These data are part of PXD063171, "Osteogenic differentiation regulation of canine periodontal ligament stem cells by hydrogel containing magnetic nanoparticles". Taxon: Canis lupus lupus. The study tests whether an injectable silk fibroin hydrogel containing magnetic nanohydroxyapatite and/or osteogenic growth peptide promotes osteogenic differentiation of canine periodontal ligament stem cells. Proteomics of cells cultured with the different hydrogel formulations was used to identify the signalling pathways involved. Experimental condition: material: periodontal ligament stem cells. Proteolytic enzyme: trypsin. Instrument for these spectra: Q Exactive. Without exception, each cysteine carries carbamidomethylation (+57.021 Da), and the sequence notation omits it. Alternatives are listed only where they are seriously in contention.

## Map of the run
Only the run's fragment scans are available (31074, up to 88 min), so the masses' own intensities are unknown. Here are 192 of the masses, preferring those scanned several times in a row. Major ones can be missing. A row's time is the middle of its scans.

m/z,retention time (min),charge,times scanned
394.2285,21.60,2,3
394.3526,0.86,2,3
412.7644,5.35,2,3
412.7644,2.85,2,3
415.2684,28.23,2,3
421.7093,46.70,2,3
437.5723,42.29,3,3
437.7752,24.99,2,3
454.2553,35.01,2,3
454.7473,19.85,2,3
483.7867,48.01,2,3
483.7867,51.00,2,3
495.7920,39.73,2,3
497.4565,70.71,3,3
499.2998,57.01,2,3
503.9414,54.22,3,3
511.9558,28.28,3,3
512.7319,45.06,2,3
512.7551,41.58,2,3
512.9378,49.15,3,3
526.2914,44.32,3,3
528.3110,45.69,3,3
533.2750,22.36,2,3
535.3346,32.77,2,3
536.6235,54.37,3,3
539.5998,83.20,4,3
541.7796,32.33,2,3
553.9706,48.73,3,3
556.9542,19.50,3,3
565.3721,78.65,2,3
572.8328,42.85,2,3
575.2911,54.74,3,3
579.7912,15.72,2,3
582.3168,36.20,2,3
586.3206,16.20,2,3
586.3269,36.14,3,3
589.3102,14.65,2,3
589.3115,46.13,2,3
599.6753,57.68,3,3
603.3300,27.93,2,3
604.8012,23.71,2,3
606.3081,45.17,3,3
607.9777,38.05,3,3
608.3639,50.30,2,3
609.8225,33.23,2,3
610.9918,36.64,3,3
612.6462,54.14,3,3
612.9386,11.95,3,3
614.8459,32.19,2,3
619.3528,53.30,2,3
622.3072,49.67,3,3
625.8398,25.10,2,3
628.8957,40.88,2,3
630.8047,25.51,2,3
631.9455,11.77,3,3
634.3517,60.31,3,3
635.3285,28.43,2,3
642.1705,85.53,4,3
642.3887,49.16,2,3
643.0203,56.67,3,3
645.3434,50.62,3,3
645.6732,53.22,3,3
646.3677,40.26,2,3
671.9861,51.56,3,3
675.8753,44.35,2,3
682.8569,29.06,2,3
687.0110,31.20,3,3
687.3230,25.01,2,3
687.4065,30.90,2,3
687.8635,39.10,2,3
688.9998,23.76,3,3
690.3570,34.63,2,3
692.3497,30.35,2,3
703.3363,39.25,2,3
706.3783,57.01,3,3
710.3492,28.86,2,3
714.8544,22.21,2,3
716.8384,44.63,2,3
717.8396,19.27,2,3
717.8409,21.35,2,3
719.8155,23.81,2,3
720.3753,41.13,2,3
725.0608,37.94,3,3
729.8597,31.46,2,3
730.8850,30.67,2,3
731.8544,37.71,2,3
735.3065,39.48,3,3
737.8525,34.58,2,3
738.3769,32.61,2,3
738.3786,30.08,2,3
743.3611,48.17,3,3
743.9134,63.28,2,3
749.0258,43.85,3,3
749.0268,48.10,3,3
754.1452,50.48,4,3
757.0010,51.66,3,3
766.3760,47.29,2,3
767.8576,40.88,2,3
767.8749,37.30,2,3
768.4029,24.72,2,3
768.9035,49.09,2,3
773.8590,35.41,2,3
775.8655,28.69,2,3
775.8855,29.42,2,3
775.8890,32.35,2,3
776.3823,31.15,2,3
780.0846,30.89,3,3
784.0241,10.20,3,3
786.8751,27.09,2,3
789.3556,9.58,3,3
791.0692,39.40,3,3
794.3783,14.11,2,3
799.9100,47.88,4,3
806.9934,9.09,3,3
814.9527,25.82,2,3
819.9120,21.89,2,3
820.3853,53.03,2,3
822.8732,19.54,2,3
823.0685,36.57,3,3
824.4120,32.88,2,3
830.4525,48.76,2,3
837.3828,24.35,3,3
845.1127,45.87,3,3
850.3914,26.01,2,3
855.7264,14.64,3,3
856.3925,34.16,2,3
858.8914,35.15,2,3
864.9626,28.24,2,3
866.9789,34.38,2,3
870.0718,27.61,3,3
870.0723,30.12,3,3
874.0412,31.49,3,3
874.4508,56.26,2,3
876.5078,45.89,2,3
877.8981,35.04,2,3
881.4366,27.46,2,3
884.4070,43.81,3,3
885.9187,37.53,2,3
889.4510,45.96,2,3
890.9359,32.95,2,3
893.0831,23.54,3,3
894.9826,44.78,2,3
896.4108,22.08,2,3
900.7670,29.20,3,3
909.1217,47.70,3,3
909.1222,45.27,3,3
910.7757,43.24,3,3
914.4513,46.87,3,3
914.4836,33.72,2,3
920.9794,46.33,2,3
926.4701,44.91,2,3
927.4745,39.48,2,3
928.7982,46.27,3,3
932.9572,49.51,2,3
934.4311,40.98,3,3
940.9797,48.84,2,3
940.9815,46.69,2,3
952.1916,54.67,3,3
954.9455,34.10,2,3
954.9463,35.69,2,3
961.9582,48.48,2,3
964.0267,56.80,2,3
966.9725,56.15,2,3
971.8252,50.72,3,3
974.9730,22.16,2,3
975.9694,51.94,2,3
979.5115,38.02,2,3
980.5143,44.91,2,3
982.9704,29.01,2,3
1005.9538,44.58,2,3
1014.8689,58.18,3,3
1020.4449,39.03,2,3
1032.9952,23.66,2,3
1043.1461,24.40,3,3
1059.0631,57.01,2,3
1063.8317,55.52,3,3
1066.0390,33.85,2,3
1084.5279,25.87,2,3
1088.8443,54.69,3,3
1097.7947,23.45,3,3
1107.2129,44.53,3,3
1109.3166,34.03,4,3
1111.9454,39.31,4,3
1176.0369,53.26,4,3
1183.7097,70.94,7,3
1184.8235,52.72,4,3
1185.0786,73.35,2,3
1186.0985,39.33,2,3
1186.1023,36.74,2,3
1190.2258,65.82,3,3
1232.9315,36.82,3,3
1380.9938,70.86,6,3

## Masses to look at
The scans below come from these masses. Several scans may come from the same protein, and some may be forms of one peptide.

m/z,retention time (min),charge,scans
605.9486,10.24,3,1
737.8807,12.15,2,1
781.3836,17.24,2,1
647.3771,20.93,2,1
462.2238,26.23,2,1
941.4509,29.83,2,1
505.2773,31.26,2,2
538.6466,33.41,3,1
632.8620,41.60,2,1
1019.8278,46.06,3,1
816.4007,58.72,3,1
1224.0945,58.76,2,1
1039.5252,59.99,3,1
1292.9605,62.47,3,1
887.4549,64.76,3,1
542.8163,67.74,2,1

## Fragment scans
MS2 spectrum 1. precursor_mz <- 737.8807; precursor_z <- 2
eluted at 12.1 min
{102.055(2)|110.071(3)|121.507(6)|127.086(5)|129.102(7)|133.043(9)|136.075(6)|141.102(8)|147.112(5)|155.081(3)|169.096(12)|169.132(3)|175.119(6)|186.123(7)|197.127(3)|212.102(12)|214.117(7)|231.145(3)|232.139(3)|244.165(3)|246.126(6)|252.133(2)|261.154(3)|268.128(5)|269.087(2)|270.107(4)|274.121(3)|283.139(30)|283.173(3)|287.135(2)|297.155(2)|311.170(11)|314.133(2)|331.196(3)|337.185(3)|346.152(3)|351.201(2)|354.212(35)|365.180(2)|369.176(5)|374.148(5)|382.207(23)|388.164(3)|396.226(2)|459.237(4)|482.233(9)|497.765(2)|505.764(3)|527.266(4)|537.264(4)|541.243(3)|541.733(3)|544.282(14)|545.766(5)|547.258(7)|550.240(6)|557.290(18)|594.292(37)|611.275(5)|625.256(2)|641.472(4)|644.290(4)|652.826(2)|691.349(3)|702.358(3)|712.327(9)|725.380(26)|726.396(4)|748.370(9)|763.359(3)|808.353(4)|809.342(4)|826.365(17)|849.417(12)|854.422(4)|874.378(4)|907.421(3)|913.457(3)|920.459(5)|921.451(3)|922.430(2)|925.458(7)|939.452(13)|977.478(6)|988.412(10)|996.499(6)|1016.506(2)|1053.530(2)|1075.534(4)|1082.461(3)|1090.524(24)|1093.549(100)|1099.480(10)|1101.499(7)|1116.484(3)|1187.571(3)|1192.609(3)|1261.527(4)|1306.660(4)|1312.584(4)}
Rank 1: APNVPAAEPAPESPK - near certain
Protein: Adenylate kinase 2, mitochondrial (AK2, A0A8P0PS80)
Explained peaks: y1 (147.112); y2 (244.165); y3 (331.196); y5 (557.290); y7 (725.380); y8 (854.422); y9 (925.458); y10 (996.499); y11 (1093.549); y12 (1192.609); y13 (1306.660); y14(2+) (702.358); b2 (169.096); b3 (283.139); b4 (382.207); y1-H2O (129.102); y11-H2O (1075.534); b4-NH3 (365.180); a2 (141.102); a4 (354.212); int PNV (311.170); int PES (314.133); int PAAE (369.176); int PAAEPA (537.264); E immonium (102.055)

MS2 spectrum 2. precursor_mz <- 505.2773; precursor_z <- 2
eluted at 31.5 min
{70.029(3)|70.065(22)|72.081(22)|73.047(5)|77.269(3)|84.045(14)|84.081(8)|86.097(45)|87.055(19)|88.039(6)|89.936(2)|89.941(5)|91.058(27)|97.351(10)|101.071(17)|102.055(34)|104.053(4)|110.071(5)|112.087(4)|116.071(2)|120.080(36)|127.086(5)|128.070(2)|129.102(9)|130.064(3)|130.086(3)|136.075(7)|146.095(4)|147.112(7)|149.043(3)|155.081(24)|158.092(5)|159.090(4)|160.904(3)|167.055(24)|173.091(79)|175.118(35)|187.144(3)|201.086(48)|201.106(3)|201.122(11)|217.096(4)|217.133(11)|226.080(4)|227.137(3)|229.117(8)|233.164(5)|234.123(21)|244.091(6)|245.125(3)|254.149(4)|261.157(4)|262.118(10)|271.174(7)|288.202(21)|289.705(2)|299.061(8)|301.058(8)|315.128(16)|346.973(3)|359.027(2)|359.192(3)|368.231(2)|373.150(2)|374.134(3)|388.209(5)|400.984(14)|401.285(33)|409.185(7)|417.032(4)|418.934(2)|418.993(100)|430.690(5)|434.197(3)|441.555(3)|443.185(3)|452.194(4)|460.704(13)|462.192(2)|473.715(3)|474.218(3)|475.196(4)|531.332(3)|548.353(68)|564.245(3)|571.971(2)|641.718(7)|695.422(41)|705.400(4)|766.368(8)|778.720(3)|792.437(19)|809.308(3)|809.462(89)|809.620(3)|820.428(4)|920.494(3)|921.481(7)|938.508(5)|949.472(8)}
Rank 1: AENFFILR - near certain
Protein: Actin-related protein 2/3 complex subunit 4 (ARPC4, A0A8C0Z6D4)
Explained peaks: y1 (175.118); y2 (288.202); y3 (401.285); y4 (548.353); y5 (695.422); y6 (809.462); y7 (938.508); b2 (201.086); b3 (315.128); b4 (462.192); y1-NH3 (158.092); y2-NH3 (271.174); y4-NH3 (531.332); y6-NH3 (792.437); y7-H2O (920.494); y7-NH3 (921.481); a2 (173.091); int EN-H2O (226.080); int FI-CO (233.164); int NF-CO (234.123); int EN (244.091); int FI (261.157); int NF (262.118); int NFF (409.185); E-H2O immonium (84.045); L/I immonium (86.097); N immonium (87.055); E immonium (102.055); R-NH3 immonium (112.087); F immonium (120.080)

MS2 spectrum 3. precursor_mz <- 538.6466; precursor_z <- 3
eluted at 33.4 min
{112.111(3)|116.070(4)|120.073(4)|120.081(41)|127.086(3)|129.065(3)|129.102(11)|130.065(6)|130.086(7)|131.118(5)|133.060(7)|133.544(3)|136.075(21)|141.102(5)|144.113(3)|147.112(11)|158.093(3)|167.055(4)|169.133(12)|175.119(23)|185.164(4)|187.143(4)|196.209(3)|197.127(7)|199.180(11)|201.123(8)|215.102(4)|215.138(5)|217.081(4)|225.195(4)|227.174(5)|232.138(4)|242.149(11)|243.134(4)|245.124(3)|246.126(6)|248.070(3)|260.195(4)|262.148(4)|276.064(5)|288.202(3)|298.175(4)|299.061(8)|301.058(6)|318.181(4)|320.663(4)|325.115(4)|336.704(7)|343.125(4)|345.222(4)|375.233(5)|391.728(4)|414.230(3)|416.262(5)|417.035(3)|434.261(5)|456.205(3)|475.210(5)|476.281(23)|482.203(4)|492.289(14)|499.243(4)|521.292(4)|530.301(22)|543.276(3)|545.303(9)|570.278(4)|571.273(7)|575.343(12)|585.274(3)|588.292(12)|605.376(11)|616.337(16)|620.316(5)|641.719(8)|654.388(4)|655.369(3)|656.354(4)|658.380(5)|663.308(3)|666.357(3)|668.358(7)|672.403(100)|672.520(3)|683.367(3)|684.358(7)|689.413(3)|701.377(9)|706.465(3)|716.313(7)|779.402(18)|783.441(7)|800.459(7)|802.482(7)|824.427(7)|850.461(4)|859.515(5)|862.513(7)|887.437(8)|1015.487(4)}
Rank 1: SSK[Carbamyl]ELLLQPVTISR - toss-up / [Carbamyl]-SSKELLLQPVTISR - long shot
Protein: Actin-related protein 2/3 complex subunit 4 (ARPC4, A0A8C0Z6D4)
Explained peaks, assuming the first: y1 (175.119); y2 (262.148); y3 (375.233); y4 (476.281); y5 (575.343); y6 (672.403); y6(2+) (336.704); y7 (800.459); b4 (475.210); b5 (588.292); b6 (701.377); y1-NH3 (158.093); y2-NH3 (245.124); y6-H2O (654.388); y6-NH3 (655.369); y7-NH3 (783.441); y7-H2O(2+) (391.728); b5-H2O (570.278); b5-NH3 (571.273); b6-H2O (683.367); b6-NH3 (684.358); a3 (318.181); int PVT (298.175); int K[Carbamyl]EL (414.230)

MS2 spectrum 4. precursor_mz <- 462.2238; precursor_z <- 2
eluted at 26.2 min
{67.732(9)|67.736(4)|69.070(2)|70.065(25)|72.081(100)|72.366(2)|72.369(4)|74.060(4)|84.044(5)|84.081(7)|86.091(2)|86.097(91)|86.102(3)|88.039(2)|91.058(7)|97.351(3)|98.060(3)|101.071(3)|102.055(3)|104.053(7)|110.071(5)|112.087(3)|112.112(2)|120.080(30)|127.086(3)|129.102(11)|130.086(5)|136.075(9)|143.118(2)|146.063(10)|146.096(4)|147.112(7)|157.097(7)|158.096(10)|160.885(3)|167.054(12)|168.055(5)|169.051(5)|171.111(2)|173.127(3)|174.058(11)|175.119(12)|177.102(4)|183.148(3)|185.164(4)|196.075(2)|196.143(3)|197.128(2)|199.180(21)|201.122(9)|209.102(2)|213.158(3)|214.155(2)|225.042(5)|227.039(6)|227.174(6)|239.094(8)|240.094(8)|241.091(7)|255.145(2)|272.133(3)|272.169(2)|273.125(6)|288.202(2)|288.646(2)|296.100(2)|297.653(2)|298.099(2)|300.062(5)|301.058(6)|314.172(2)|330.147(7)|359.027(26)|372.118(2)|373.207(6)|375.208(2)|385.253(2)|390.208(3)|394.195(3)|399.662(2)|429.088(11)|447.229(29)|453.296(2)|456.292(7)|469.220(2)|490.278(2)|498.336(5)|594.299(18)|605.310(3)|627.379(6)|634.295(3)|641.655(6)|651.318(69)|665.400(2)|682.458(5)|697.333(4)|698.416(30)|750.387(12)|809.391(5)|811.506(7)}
Rank 1: [Acetyl]-MVGFGTNR - near certain
Protein: Protein GOLM2 (GOLM2, A0A8C0NN71)
Explained peaks: y1 (175.119); y3 (390.208); y4 (447.229); y5 (594.299); y5(2+) (297.653); y6 (651.318); y7 (750.387); b1 (174.058); b2 (273.125); b3 (330.147); y2-NH3 (272.133); y5-H2O(2+) (288.646); y6-NH3 (634.295); a1 (146.063); V immonium (72.081); T immonium (74.060); M immonium (104.053); R-NH3 immonium (112.087); F immonium (120.080)
Probably co-isolated: ILAELLPR, 2+, precursor 462.80. Ions: b2 (227.174); y2 (272.169); y3 (385.253); y4 (498.336); y5 (627.379); y6 (698.416); y7 (811.506)

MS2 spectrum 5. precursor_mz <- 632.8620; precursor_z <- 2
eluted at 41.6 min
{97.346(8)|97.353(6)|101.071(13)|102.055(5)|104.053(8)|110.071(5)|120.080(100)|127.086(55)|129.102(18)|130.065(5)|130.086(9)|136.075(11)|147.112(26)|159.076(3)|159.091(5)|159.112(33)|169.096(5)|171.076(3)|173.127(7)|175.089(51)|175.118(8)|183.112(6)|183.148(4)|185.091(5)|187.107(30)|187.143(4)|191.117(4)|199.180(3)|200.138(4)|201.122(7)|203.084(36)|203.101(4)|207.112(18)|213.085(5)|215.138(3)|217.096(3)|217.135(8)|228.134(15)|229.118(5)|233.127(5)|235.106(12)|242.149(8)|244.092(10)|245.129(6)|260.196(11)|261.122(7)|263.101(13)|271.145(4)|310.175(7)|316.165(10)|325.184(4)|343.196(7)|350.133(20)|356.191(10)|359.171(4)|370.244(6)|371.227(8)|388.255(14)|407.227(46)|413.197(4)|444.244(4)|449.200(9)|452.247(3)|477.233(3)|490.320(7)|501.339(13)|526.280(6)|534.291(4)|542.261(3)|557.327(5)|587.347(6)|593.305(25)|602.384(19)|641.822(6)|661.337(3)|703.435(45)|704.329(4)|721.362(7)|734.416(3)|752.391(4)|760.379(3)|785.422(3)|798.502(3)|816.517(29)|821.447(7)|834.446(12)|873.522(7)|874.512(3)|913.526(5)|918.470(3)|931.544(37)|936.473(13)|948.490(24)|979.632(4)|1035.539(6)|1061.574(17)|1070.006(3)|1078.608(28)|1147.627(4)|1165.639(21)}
Rank 1: VSFDLTTIQIK - near certain
Protein: Next to BRCA1 gene 1 protein (TMEM106A, A0A8C0T8S6)
Explained peaks: y1 (147.112); y2 (260.196); y3 (388.255); y4 (501.339); y5 (602.384); y6 (703.435); y7 (816.517); y8 (931.544); y9 (1078.608); y10 (1165.639); b2 (187.107); b4 (449.200); y1-H2O (129.102); y1-NH3 (130.086); y3-H2O (370.244); y3-NH3 (371.227); y7-H2O (798.502); y8-H2O (913.526); y9-NH3 (1061.574); y10-H2O (1147.627); b2-H2O (169.096); b3-H2O (316.165); a2 (159.112); int TT-H2O (185.091); int LT-CO (187.143); int DL-CO (201.122); int TT (203.101); int SF-CO (207.112); int LT (215.138); int SF-H2O (217.096); int DL (229.118); int SF (235.106); int IQ (242.149); int FD (263.101); int TIQ-H2O (325.184); int TIQ (343.196); int SFD (350.133); int TTIQ (444.244); int FDLT (477.233); Q immonium (101.071); F immonium (120.080)
Probably co-isolated: AMLNLQWPYK, 2+, precursor 632.33. Ions: b2 (203.084); y2 (310.175); y3 (407.227); y4 (593.305); y5 (721.362); y6 (834.446); y7 (948.490)

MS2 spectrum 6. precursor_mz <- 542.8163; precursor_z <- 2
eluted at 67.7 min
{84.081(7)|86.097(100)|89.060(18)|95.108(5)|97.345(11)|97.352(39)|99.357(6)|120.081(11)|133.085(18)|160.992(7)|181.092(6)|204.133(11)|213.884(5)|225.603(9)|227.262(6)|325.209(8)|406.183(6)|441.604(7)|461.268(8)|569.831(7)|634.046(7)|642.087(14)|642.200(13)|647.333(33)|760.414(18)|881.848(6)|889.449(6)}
Rank 1: unassigned

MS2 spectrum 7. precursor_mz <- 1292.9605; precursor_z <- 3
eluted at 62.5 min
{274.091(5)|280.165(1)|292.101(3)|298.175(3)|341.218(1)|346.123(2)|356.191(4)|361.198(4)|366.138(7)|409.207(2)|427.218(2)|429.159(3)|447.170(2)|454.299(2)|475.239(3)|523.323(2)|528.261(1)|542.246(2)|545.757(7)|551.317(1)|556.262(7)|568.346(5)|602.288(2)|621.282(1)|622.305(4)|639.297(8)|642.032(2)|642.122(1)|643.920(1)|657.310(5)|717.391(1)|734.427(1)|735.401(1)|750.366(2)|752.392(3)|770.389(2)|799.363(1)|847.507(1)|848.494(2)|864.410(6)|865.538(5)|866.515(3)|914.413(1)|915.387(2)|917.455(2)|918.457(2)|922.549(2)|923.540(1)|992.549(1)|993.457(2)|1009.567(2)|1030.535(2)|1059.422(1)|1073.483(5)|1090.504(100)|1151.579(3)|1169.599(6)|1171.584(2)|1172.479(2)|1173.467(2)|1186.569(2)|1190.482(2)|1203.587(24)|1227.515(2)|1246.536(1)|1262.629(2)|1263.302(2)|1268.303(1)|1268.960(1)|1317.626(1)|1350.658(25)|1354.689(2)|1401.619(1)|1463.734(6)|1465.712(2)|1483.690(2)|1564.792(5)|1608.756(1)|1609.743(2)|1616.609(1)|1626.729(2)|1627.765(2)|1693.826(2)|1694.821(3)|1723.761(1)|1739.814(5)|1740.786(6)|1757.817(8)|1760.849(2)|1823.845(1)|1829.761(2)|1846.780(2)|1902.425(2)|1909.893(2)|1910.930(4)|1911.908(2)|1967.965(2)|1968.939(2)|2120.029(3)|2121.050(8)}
Rank 1: LVLQNPSLGSCPSEGSMPISEETLFLPENQFNWR - near certain
Protein: Next to BRCA1 gene 1 protein (TMEM106A, A0A8C0T8S6)
Explained peaks: y2 (361.198); y3 (475.239); y4 (622.305); y5 (750.366); y6 (864.410); y7 (993.457); y8 (1090.504); y8(2+) (545.757); y9 (1203.587); y9(2+) (602.288); y10 (1350.658); y11 (1463.734); y12 (1564.792); y13 (1693.826); y15 (1909.893); y17 (2120.029); b4 (454.299); b5 (568.346); b9 (922.549); b10 (1009.567); b11 (1169.599); b17 (1757.817); b19 (1967.965); y8-NH3 (1073.483); y9-NH3 (1186.569); y32-H2O(2+) (1823.845); b5-NH3 (551.317); b7-H2O (734.427); b7-NH3 (735.401); b8-H2O (847.507); b8-NH3 (848.494); b10-NH3 (992.549); b11-H2O (1151.579); b14-NH3 (1465.712); b16-H2O (1608.756); b16-NH3 (1609.743); b17-H2O (1739.814); b17-NH3 (1740.786); int PSL-H2O (280.165); int PSL (298.175); int VLQ (341.218); int SEE (346.123); int LQN (356.191); int PISE (427.218); int SEET (447.170); int PISEE (556.262); int PISEET (657.310); y13 13C (1694.821); y17 13C (2121.050)

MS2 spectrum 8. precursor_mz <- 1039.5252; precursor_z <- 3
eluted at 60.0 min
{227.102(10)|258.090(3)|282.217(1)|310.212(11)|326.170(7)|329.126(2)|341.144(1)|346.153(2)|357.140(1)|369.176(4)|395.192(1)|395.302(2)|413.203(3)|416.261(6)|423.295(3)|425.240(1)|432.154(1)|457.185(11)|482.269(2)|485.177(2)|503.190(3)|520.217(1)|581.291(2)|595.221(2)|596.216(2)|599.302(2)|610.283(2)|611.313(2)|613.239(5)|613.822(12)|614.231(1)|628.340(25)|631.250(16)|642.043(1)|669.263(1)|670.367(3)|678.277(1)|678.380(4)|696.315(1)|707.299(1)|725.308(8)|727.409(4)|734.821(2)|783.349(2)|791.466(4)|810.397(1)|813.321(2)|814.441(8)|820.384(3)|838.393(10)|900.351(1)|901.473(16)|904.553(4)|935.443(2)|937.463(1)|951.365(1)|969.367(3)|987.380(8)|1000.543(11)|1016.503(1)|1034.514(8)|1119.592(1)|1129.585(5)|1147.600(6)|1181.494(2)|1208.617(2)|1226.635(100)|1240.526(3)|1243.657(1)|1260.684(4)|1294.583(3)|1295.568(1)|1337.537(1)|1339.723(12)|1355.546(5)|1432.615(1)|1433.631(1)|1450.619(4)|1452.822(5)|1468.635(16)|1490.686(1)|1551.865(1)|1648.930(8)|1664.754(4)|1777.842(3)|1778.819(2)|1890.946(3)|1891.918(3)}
Rank 1: SSPCAQPDGSPGVDLPVIIPEVSSVPDQIR - near certain
Protein: Next to BRCA1 gene 1 protein (TMEM106A, A0A8C0T8S6)
Explained peaks: y3 (416.261); y5 (628.340); y6 (727.409); y7 (814.441); y8 (901.473); y9 (1000.543); y10 (1129.585); y11 (1226.635); y11(2+) (613.822); y12 (1339.723); y12(2+) (670.367); y14 (1551.865); y15 (1648.930); y24(2+) (1243.657); b4 (432.154); b5 (503.190); b6 (631.250); b9 (900.351); b10 (987.380); b13 (1240.526); b14 (1355.546); b15 (1468.635); b17 (1664.754); b18 (1777.842); y5-NH3 (611.313); y11-H2O (1208.617); b5-H2O (485.177); b6-H2O (613.239); b10-H2O (969.367); b14-H2O (1337.537); b15-H2O (1450.619); int PE (227.102); int PC (258.090); int LPV (310.212); int DLP (326.170); int PCA (329.126); int QPD (341.144); int PDGS (357.140); int PGVD (369.176); int PEVS (413.203); int LPVI (423.295); int VDLP (425.240); int PCAQ (457.185); int PEVSSV (599.302); int PCAQPD (669.263)

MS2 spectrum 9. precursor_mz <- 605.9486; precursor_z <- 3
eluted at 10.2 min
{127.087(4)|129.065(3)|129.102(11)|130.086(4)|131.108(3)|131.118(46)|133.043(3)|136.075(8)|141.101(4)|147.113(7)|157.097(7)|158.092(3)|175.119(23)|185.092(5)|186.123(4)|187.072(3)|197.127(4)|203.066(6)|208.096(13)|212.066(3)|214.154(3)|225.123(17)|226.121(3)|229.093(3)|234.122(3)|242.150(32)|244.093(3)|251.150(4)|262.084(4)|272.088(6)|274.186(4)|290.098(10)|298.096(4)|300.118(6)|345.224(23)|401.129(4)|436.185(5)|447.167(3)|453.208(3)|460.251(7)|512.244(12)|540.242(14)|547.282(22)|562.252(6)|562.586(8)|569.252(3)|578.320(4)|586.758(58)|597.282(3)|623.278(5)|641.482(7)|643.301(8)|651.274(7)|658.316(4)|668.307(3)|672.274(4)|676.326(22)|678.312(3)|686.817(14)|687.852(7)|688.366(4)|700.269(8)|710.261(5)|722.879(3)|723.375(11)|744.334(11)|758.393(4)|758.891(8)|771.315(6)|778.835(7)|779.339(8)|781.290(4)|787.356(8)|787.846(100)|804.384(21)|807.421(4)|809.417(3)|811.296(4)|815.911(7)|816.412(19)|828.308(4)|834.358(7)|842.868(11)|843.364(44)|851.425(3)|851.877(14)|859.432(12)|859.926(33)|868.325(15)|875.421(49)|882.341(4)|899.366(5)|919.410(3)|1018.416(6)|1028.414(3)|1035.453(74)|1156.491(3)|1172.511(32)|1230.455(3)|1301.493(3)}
Rank 1: LQSDSLHCAQESDAVR - near certain
Protein: t-plasminogen activator (PLAT, A0A8P0N8B9)
Explained peaks: y1 (175.119); y2 (274.186); y3 (345.224); y4 (460.251); y5 (547.282); y6 (676.326); y7 (804.384); y8 (875.421); y9 (1035.453); y10 (1172.511); y10(2+) (586.758); y11(2+) (643.301); y12(2+) (686.817); y13(2+) (744.334); y14(2+) (787.846); y15(2+) (851.877); b2 (242.150); y1-NH3 (158.092); y6-H2O (658.316); y7-NH3 (787.356); y9-NH3 (1018.416); y14-H2O(2+) (778.835); y14-NH3(2+) (779.339); y15-H2O(2+) (842.868); y15-NH3(2+) (843.364); b2-NH3 (225.123); a2 (214.154); int DA (187.072); int SD (203.066); int LH (251.150); int SDS-H2O (272.088); int SDS (290.098); int HC (298.096); int DSLH (453.208); C(cam) immonium (133.043)

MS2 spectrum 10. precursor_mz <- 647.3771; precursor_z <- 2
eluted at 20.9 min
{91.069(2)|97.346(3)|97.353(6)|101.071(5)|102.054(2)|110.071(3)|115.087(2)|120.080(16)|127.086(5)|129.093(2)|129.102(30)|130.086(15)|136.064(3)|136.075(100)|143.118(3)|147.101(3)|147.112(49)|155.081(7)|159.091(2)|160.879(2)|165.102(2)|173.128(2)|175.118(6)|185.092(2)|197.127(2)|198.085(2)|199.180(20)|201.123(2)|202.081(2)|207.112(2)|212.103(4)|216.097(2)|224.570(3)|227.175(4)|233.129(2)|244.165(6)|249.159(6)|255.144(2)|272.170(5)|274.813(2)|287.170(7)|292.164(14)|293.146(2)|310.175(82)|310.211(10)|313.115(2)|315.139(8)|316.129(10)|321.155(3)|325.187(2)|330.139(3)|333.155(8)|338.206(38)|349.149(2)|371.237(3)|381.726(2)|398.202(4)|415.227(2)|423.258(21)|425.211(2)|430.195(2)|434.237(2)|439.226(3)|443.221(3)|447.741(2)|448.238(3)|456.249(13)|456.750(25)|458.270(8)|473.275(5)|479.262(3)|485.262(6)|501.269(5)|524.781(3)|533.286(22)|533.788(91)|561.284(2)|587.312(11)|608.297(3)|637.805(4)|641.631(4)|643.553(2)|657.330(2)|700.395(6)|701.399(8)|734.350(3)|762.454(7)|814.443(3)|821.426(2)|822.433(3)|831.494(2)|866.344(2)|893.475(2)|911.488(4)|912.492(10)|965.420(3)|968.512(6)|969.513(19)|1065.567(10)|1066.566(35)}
Rank 1: LIPGPNLESVPR via the M+2 peak - very likely
Protein: Protein GOLM2 (GOLM2, A0A8C0NN71)
Explained peaks: y1 (175.118); y2 (272.170); y3 (371.237); y4 (458.270); y5 (587.312); y6 (700.395); y7 (814.443); y8 (911.488); y8(2+) (456.249); y9 (968.512); y10 (1065.567); y10(2+) (533.286); b2 (227.175); y2-NH3 (255.144); y8-H2O (893.475); y8-NH3(2+) (447.741); a2 (199.180); E immonium (102.054); y8(2+) 13C (456.750); y10(2+) 13C (533.788); y6 13C (701.399); y8 13C (912.492); y9 13C (969.513); y10 13C (1066.566)

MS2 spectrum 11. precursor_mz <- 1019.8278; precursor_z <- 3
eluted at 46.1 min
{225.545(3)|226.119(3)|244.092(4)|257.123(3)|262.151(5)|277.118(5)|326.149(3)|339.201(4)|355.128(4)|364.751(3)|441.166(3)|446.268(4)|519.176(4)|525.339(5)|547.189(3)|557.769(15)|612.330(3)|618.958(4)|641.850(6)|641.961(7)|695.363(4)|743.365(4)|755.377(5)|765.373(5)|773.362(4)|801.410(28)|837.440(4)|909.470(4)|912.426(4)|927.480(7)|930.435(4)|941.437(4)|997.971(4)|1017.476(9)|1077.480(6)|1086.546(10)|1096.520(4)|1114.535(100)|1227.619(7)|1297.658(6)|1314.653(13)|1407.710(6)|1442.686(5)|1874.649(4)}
Rank 1: unidentified

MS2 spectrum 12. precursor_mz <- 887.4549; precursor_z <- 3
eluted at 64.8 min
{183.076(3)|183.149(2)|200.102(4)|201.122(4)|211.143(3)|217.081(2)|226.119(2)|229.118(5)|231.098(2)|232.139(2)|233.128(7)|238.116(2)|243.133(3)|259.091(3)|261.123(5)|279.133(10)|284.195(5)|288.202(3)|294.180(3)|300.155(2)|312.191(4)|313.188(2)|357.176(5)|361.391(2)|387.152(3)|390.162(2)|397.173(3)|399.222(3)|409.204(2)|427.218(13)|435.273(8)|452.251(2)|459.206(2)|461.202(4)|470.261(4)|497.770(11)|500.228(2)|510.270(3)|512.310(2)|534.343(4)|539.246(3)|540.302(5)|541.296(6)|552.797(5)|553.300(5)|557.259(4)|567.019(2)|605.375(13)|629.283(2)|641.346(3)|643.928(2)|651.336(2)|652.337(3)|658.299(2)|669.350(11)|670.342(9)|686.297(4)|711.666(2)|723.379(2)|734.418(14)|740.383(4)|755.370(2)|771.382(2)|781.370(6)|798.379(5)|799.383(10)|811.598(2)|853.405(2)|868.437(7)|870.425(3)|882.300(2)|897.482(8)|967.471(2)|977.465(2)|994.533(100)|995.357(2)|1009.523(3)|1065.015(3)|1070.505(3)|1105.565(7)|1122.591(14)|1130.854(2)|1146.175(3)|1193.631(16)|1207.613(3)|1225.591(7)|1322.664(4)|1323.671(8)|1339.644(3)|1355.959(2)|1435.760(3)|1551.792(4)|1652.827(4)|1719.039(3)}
Rank 1: GLLDAAEEPLTDLEAQPYEAVFLR - near certain
Protein: Endoplasmic reticulum protein SC65 (P3H4, A0A8C0P4J8)
Explained peaks: y2 (288.202); y3 (435.273); y4 (534.343); y5 (605.375); y6 (734.418); y7 (897.482); y8 (994.533); y8(2+) (497.770); y9 (1122.591); y10 (1193.631); y11 (1322.664); y12 (1435.760); b3 (284.195); b4 (399.222); b5 (470.261); b6 (541.296); b7 (670.342); b8 (799.383); b10 (1009.523); b12 (1225.591); y9-NH3 (1105.565); y9-H2O(2+) (552.797); b5-H2O (452.251); b7-H2O (652.337); b8-H2O (781.370); a8 (771.382); int PL-CO (183.149); int AQ (200.102); int LD-CO (201.122); int PL (211.143); int TD (217.081); int QP (226.119); int LD (229.118); int EE-CO (231.098); int PY-CO (233.128); int LE (243.133); int EE (259.091); int PY (261.123); int PLT-H2O (294.180); int LDA (300.155); int PLT (312.191); int DAAE (387.152); int PYE (390.162); int PLTD (427.218); int TDLE (459.206); int PYEA (461.202); int PLTDL (540.302); y9-H2O(2+) 13C (553.300)

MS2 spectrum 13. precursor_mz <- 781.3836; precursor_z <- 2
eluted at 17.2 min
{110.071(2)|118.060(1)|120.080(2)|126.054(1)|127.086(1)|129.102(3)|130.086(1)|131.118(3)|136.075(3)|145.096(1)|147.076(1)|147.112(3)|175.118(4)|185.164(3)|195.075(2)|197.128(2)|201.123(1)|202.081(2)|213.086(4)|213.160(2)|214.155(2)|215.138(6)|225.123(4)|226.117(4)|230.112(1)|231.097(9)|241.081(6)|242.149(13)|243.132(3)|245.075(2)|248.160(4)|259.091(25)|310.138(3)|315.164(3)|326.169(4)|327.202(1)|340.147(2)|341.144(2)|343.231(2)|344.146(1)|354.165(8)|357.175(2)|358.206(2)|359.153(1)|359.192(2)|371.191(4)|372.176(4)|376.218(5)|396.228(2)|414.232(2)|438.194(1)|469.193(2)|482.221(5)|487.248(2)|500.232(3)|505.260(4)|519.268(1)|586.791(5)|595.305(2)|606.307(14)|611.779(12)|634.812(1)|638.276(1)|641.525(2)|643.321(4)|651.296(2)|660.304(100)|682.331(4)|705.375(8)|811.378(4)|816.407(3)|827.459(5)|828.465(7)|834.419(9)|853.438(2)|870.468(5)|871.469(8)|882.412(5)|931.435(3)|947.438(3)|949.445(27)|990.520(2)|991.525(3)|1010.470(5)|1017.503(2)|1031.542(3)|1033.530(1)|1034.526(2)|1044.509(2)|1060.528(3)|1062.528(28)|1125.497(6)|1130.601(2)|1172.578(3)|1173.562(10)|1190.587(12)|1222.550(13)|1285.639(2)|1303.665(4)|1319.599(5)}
Rank 1: EEIQLDEVTEQTK - near certain
Protein: Next to BRCA1 gene 1 protein (TMEM106A, A0A8C0T8S6)
Explained peaks: y1 (147.112); y2 (248.160); y3 (376.218); y4 (505.260); y5 (606.307); y6 (705.375); y7 (834.419); y8 (949.445); y9 (1062.528); y10 (1190.587); y11 (1303.665); b2 (259.091); b3 (372.176); b4 (500.232); y1-H2O (129.102); y1-NH3 (130.086); y3-H2O (358.206); y3-NH3 (359.192); y4-H2O (487.248); y7-H2O (816.407); y8-H2O (931.435); y9-H2O (1044.509); y10-H2O (1172.578); y10-NH3 (1173.562); y10-H2O(2+) (586.791); b2-H2O (241.081); b3-H2O (354.165); b4-H2O (482.221); b5-H2O (595.305); a2 (231.097); int VT (201.123); int IQ-CO (214.155); int EI-CO (215.138); int EI-H2O (225.123); int QT (230.112); int IQ (242.149); int EI (243.132); int DE (245.075); int TEQ-H2O (341.144); int DEV (344.146); int QLD (357.175); int TEQ (359.153); int EIQ (371.191)

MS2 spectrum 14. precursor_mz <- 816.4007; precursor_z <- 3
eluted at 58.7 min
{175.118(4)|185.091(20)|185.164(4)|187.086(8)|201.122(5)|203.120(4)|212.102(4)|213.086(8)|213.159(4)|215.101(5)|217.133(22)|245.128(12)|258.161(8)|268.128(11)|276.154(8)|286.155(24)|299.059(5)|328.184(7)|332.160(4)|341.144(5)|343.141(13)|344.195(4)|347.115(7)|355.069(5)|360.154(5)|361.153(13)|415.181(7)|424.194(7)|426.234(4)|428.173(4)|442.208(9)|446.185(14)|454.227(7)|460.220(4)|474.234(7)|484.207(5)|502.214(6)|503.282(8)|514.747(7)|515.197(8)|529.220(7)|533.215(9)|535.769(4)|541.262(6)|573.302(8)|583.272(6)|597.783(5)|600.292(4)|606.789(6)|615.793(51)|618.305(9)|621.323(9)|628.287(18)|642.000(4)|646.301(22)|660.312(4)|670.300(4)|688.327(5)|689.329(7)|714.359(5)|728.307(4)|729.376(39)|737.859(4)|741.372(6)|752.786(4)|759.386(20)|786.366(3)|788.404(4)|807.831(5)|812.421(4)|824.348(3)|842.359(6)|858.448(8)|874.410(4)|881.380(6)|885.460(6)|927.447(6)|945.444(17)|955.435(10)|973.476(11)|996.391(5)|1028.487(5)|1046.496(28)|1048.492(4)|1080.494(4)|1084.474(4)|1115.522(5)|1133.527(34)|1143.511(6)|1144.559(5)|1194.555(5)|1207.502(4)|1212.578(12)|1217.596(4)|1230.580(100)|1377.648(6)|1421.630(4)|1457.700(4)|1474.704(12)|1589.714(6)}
Rank 1: VWCSIIVDPFPSTESPENIEK - near certain
Protein: Next to BRCA1 gene 1 protein (TMEM106A, A0A8C0T8S6)
Explained peaks: y2 (276.154); y4 (503.282); y6 (729.376); y8 (945.444); y9 (1046.496); y10 (1133.527); y11 (1230.580); y11(2+) (615.793); y12 (1377.648); y12(2+) (689.329); y13 (1474.704); y13(2+) (737.859); y14 (1589.714); b2 (286.155); b3 (446.185); b4 (533.215); b5 (646.301); b6 (759.386); b7 (858.448); b8 (973.476); b10 (1217.596); y8-H2O (927.447); y9-H2O (1028.487); y9-H2O(2+) (514.747); y10-H2O (1115.522); y11-H2O (1212.578); y11-H2O(2+) (606.789); y14-H2O(2+) (786.366); b3-H2O (428.173); b5-H2O (628.287); b6-H2O (741.372); a2 (258.161); a5 (618.305); int PS (185.091); int IV-CO (185.164); int SI (201.122); int DP (213.086); int IV (213.159); int VD (215.101); int PF-CO (217.133); int PF (245.128); int IVD (328.184); int FPS (332.160); int PEN (341.144); int CSI-H2O (343.141); int WC (347.115); int DPF (360.154); int CSI (361.153); int PSTE (415.181); int PENI (454.227); int CSII (474.234); int PSTES (502.214); int PENIE (583.272)

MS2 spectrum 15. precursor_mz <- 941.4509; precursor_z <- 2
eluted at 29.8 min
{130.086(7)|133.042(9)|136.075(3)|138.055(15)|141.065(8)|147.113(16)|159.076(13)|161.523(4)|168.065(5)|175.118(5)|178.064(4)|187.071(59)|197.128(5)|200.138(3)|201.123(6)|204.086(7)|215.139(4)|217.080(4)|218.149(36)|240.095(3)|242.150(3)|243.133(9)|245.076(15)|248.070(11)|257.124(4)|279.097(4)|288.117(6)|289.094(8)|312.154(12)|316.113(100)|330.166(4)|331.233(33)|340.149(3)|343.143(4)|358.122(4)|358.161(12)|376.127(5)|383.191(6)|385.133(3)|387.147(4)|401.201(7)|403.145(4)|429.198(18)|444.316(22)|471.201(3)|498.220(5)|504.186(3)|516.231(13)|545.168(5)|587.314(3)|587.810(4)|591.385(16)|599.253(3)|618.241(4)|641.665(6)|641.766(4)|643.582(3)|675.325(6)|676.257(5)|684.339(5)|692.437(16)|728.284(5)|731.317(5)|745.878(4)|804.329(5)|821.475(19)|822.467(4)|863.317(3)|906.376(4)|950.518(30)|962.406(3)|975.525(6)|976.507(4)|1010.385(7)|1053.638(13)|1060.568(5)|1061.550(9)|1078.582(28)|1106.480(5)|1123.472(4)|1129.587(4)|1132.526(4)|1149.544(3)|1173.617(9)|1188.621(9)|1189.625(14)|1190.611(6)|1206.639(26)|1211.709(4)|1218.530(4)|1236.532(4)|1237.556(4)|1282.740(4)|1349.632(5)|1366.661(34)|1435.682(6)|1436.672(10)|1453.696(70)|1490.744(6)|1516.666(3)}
Rank 1: ADELSCQQEETFLLAK - near certain
Protein: Next to BRCA1 gene 1 protein (TMEM106A, A0A8C0T8S6)
Explained peaks: y1 (147.113); y2 (218.149); y3 (331.233); y4 (444.316); y5 (591.385); y6 (692.437); y7 (821.475); y8 (950.518); y9 (1078.582); y10 (1206.639); y11 (1366.661); y12 (1453.696); b2 (187.071); b3 (316.113); b4 (429.198); b5 (516.231); b6 (676.257); y1-NH3 (130.086); y2-H2O (200.138); y2-NH3 (201.123); y9-H2O (1060.568); y9-NH3 (1061.550); y10-H2O (1188.621); y11-NH3 (1349.632); y11-NH3(2+) (675.325); y12-H2O (1435.682); y12-NH3 (1436.672); b5-H2O (498.220); a2 (159.076); a3 (288.117); a4 (401.201); int EL-CO (215.139); int DE-CO (217.080); int EL (243.133); int DE (245.076); int SC (248.070); int QQ (257.124); int CQ (289.094); int ELS-H2O (312.154); int ELS (330.166); int DEL-H2O (340.149); int DEL (358.161); int SCQ (376.127); int QEE (387.147); int SCQQ (504.186); C(cam) immonium (133.042)

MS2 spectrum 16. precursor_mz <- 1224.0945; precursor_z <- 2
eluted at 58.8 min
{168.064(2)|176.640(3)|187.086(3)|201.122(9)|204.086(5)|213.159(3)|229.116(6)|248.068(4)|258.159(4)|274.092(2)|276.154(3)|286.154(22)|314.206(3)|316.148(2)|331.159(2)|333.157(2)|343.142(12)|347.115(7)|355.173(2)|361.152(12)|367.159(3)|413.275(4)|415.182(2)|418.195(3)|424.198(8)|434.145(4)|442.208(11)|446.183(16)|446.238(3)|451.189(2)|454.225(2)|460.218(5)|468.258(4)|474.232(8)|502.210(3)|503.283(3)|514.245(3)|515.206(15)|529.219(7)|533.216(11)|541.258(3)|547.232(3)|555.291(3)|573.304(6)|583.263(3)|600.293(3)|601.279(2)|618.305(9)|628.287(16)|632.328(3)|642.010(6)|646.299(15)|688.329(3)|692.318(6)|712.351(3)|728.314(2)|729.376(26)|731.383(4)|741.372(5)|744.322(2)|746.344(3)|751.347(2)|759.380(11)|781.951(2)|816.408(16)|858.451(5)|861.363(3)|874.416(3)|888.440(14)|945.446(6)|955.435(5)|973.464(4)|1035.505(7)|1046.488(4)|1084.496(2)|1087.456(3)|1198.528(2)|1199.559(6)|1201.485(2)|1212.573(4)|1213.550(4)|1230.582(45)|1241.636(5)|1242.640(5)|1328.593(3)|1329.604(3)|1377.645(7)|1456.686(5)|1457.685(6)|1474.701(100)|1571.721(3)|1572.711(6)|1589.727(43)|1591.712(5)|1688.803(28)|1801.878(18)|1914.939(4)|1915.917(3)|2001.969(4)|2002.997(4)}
The same neutral mass as scan 14, at another charge and at about the same time. The peaks in common include that scan's y4, y6, y8, y9, y11, y12, y13 and y14.
Rank 1: VWCSIIVDPFPSTESPENIEK - near certain
Protein: Next to BRCA1 gene 1 protein (TMEM106A, A0A8C0T8S6)
Explained peaks: y2 (276.154); y4 (503.283); y5 (632.328); y6 (729.376); y7 (816.408); y8 (945.446); y9 (1046.488); y11 (1230.582); y12 (1377.645); y13 (1474.701); y14 (1589.727); y15 (1688.803); y16 (1801.878); y17 (1914.939); y18 (2001.969); b2 (286.154); b3 (446.183); b4 (533.216); b5 (646.299); b6 (759.380); b7 (858.451); y6-NH3 (712.351); y11-H2O (1212.573); y11-NH3 (1213.550); y13-H2O (1456.686); y13-NH3 (1457.685); y14-H2O (1571.721); y14-NH3 (1572.711); b4-H2O (515.206); b5-H2O (628.287); b6-H2O (741.372); a2 (258.159); a3 (418.195); a5 (618.305); a6 (731.383); int SI (201.122); int IV (213.159); int CS (248.068); int SII (314.206); int CSI-H2O (343.142); int WC (347.115); int CSI (361.152); int SIIV (413.275); int PSTE (415.182); int WCS (434.145); int PENI (454.225); int CSII (474.232); int PSTES (502.210); int WCSI (547.232)

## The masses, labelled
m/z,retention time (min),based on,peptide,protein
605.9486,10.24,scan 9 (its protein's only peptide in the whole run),LQSDSLHCAQESDAVR,PLAT (rests on one peptide)
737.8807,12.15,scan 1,APNVPAAEPAPESPK,AK2
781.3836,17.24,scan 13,EEIQLDEVTEQTK,TMEM106A
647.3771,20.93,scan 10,LIPGPNLESVPR via the M+2 peak,GOLM2
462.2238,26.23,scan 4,[Acetyl]-MVGFGTNR,GOLM2
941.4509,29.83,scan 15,ADELSCQQEETFLLAK,TMEM106A
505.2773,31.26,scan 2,AENFFILR,ARPC4
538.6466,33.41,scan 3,SSK[Carbamyl]ELLLQPVTISR (site uncertain),ARPC4
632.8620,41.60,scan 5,VSFDLTTIQIK,TMEM106A
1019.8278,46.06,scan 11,unassigned,-
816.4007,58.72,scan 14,VWCSIIVDPFPSTESPENIEK,TMEM106A
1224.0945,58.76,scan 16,VWCSIIVDPFPSTESPENIEK,TMEM106A
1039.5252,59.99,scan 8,SSPCAQPDGSPGVDLPVIIPEVSSVPDQIR,TMEM106A
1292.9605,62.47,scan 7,LVLQNPSLGSCPSEGSMPISEETLFLPENQFNWR,TMEM106A
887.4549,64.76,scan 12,GLLDAAEEPLTDLEAQPYEAVFLR,P3H4
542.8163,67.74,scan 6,unassigned,-

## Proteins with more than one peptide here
- Scans 2 and 3: 2 peptides of Actin-related protein 2/3 complex subunit 4 (ARPC4, A0A8C0Z6D4). These scans cover residues 60-73 and 116-123 of its 186 residues.
- Scans 4 and 10: 2 peptides of Protein GOLM2 (GOLM2, A0A8C0NN71). These scans cover residues 1-8 and 324-335 of its 436 residues.
- Scans 5, 7, 8, 13, 14, 15 and 16: 6 peptides of Next to BRCA1 gene 1 protein (TMEM106A, A0A8C0T8S6). These scans cover residues 37-47, 180-213, 471-491, 499-527 and 837-866 of its 980 residues.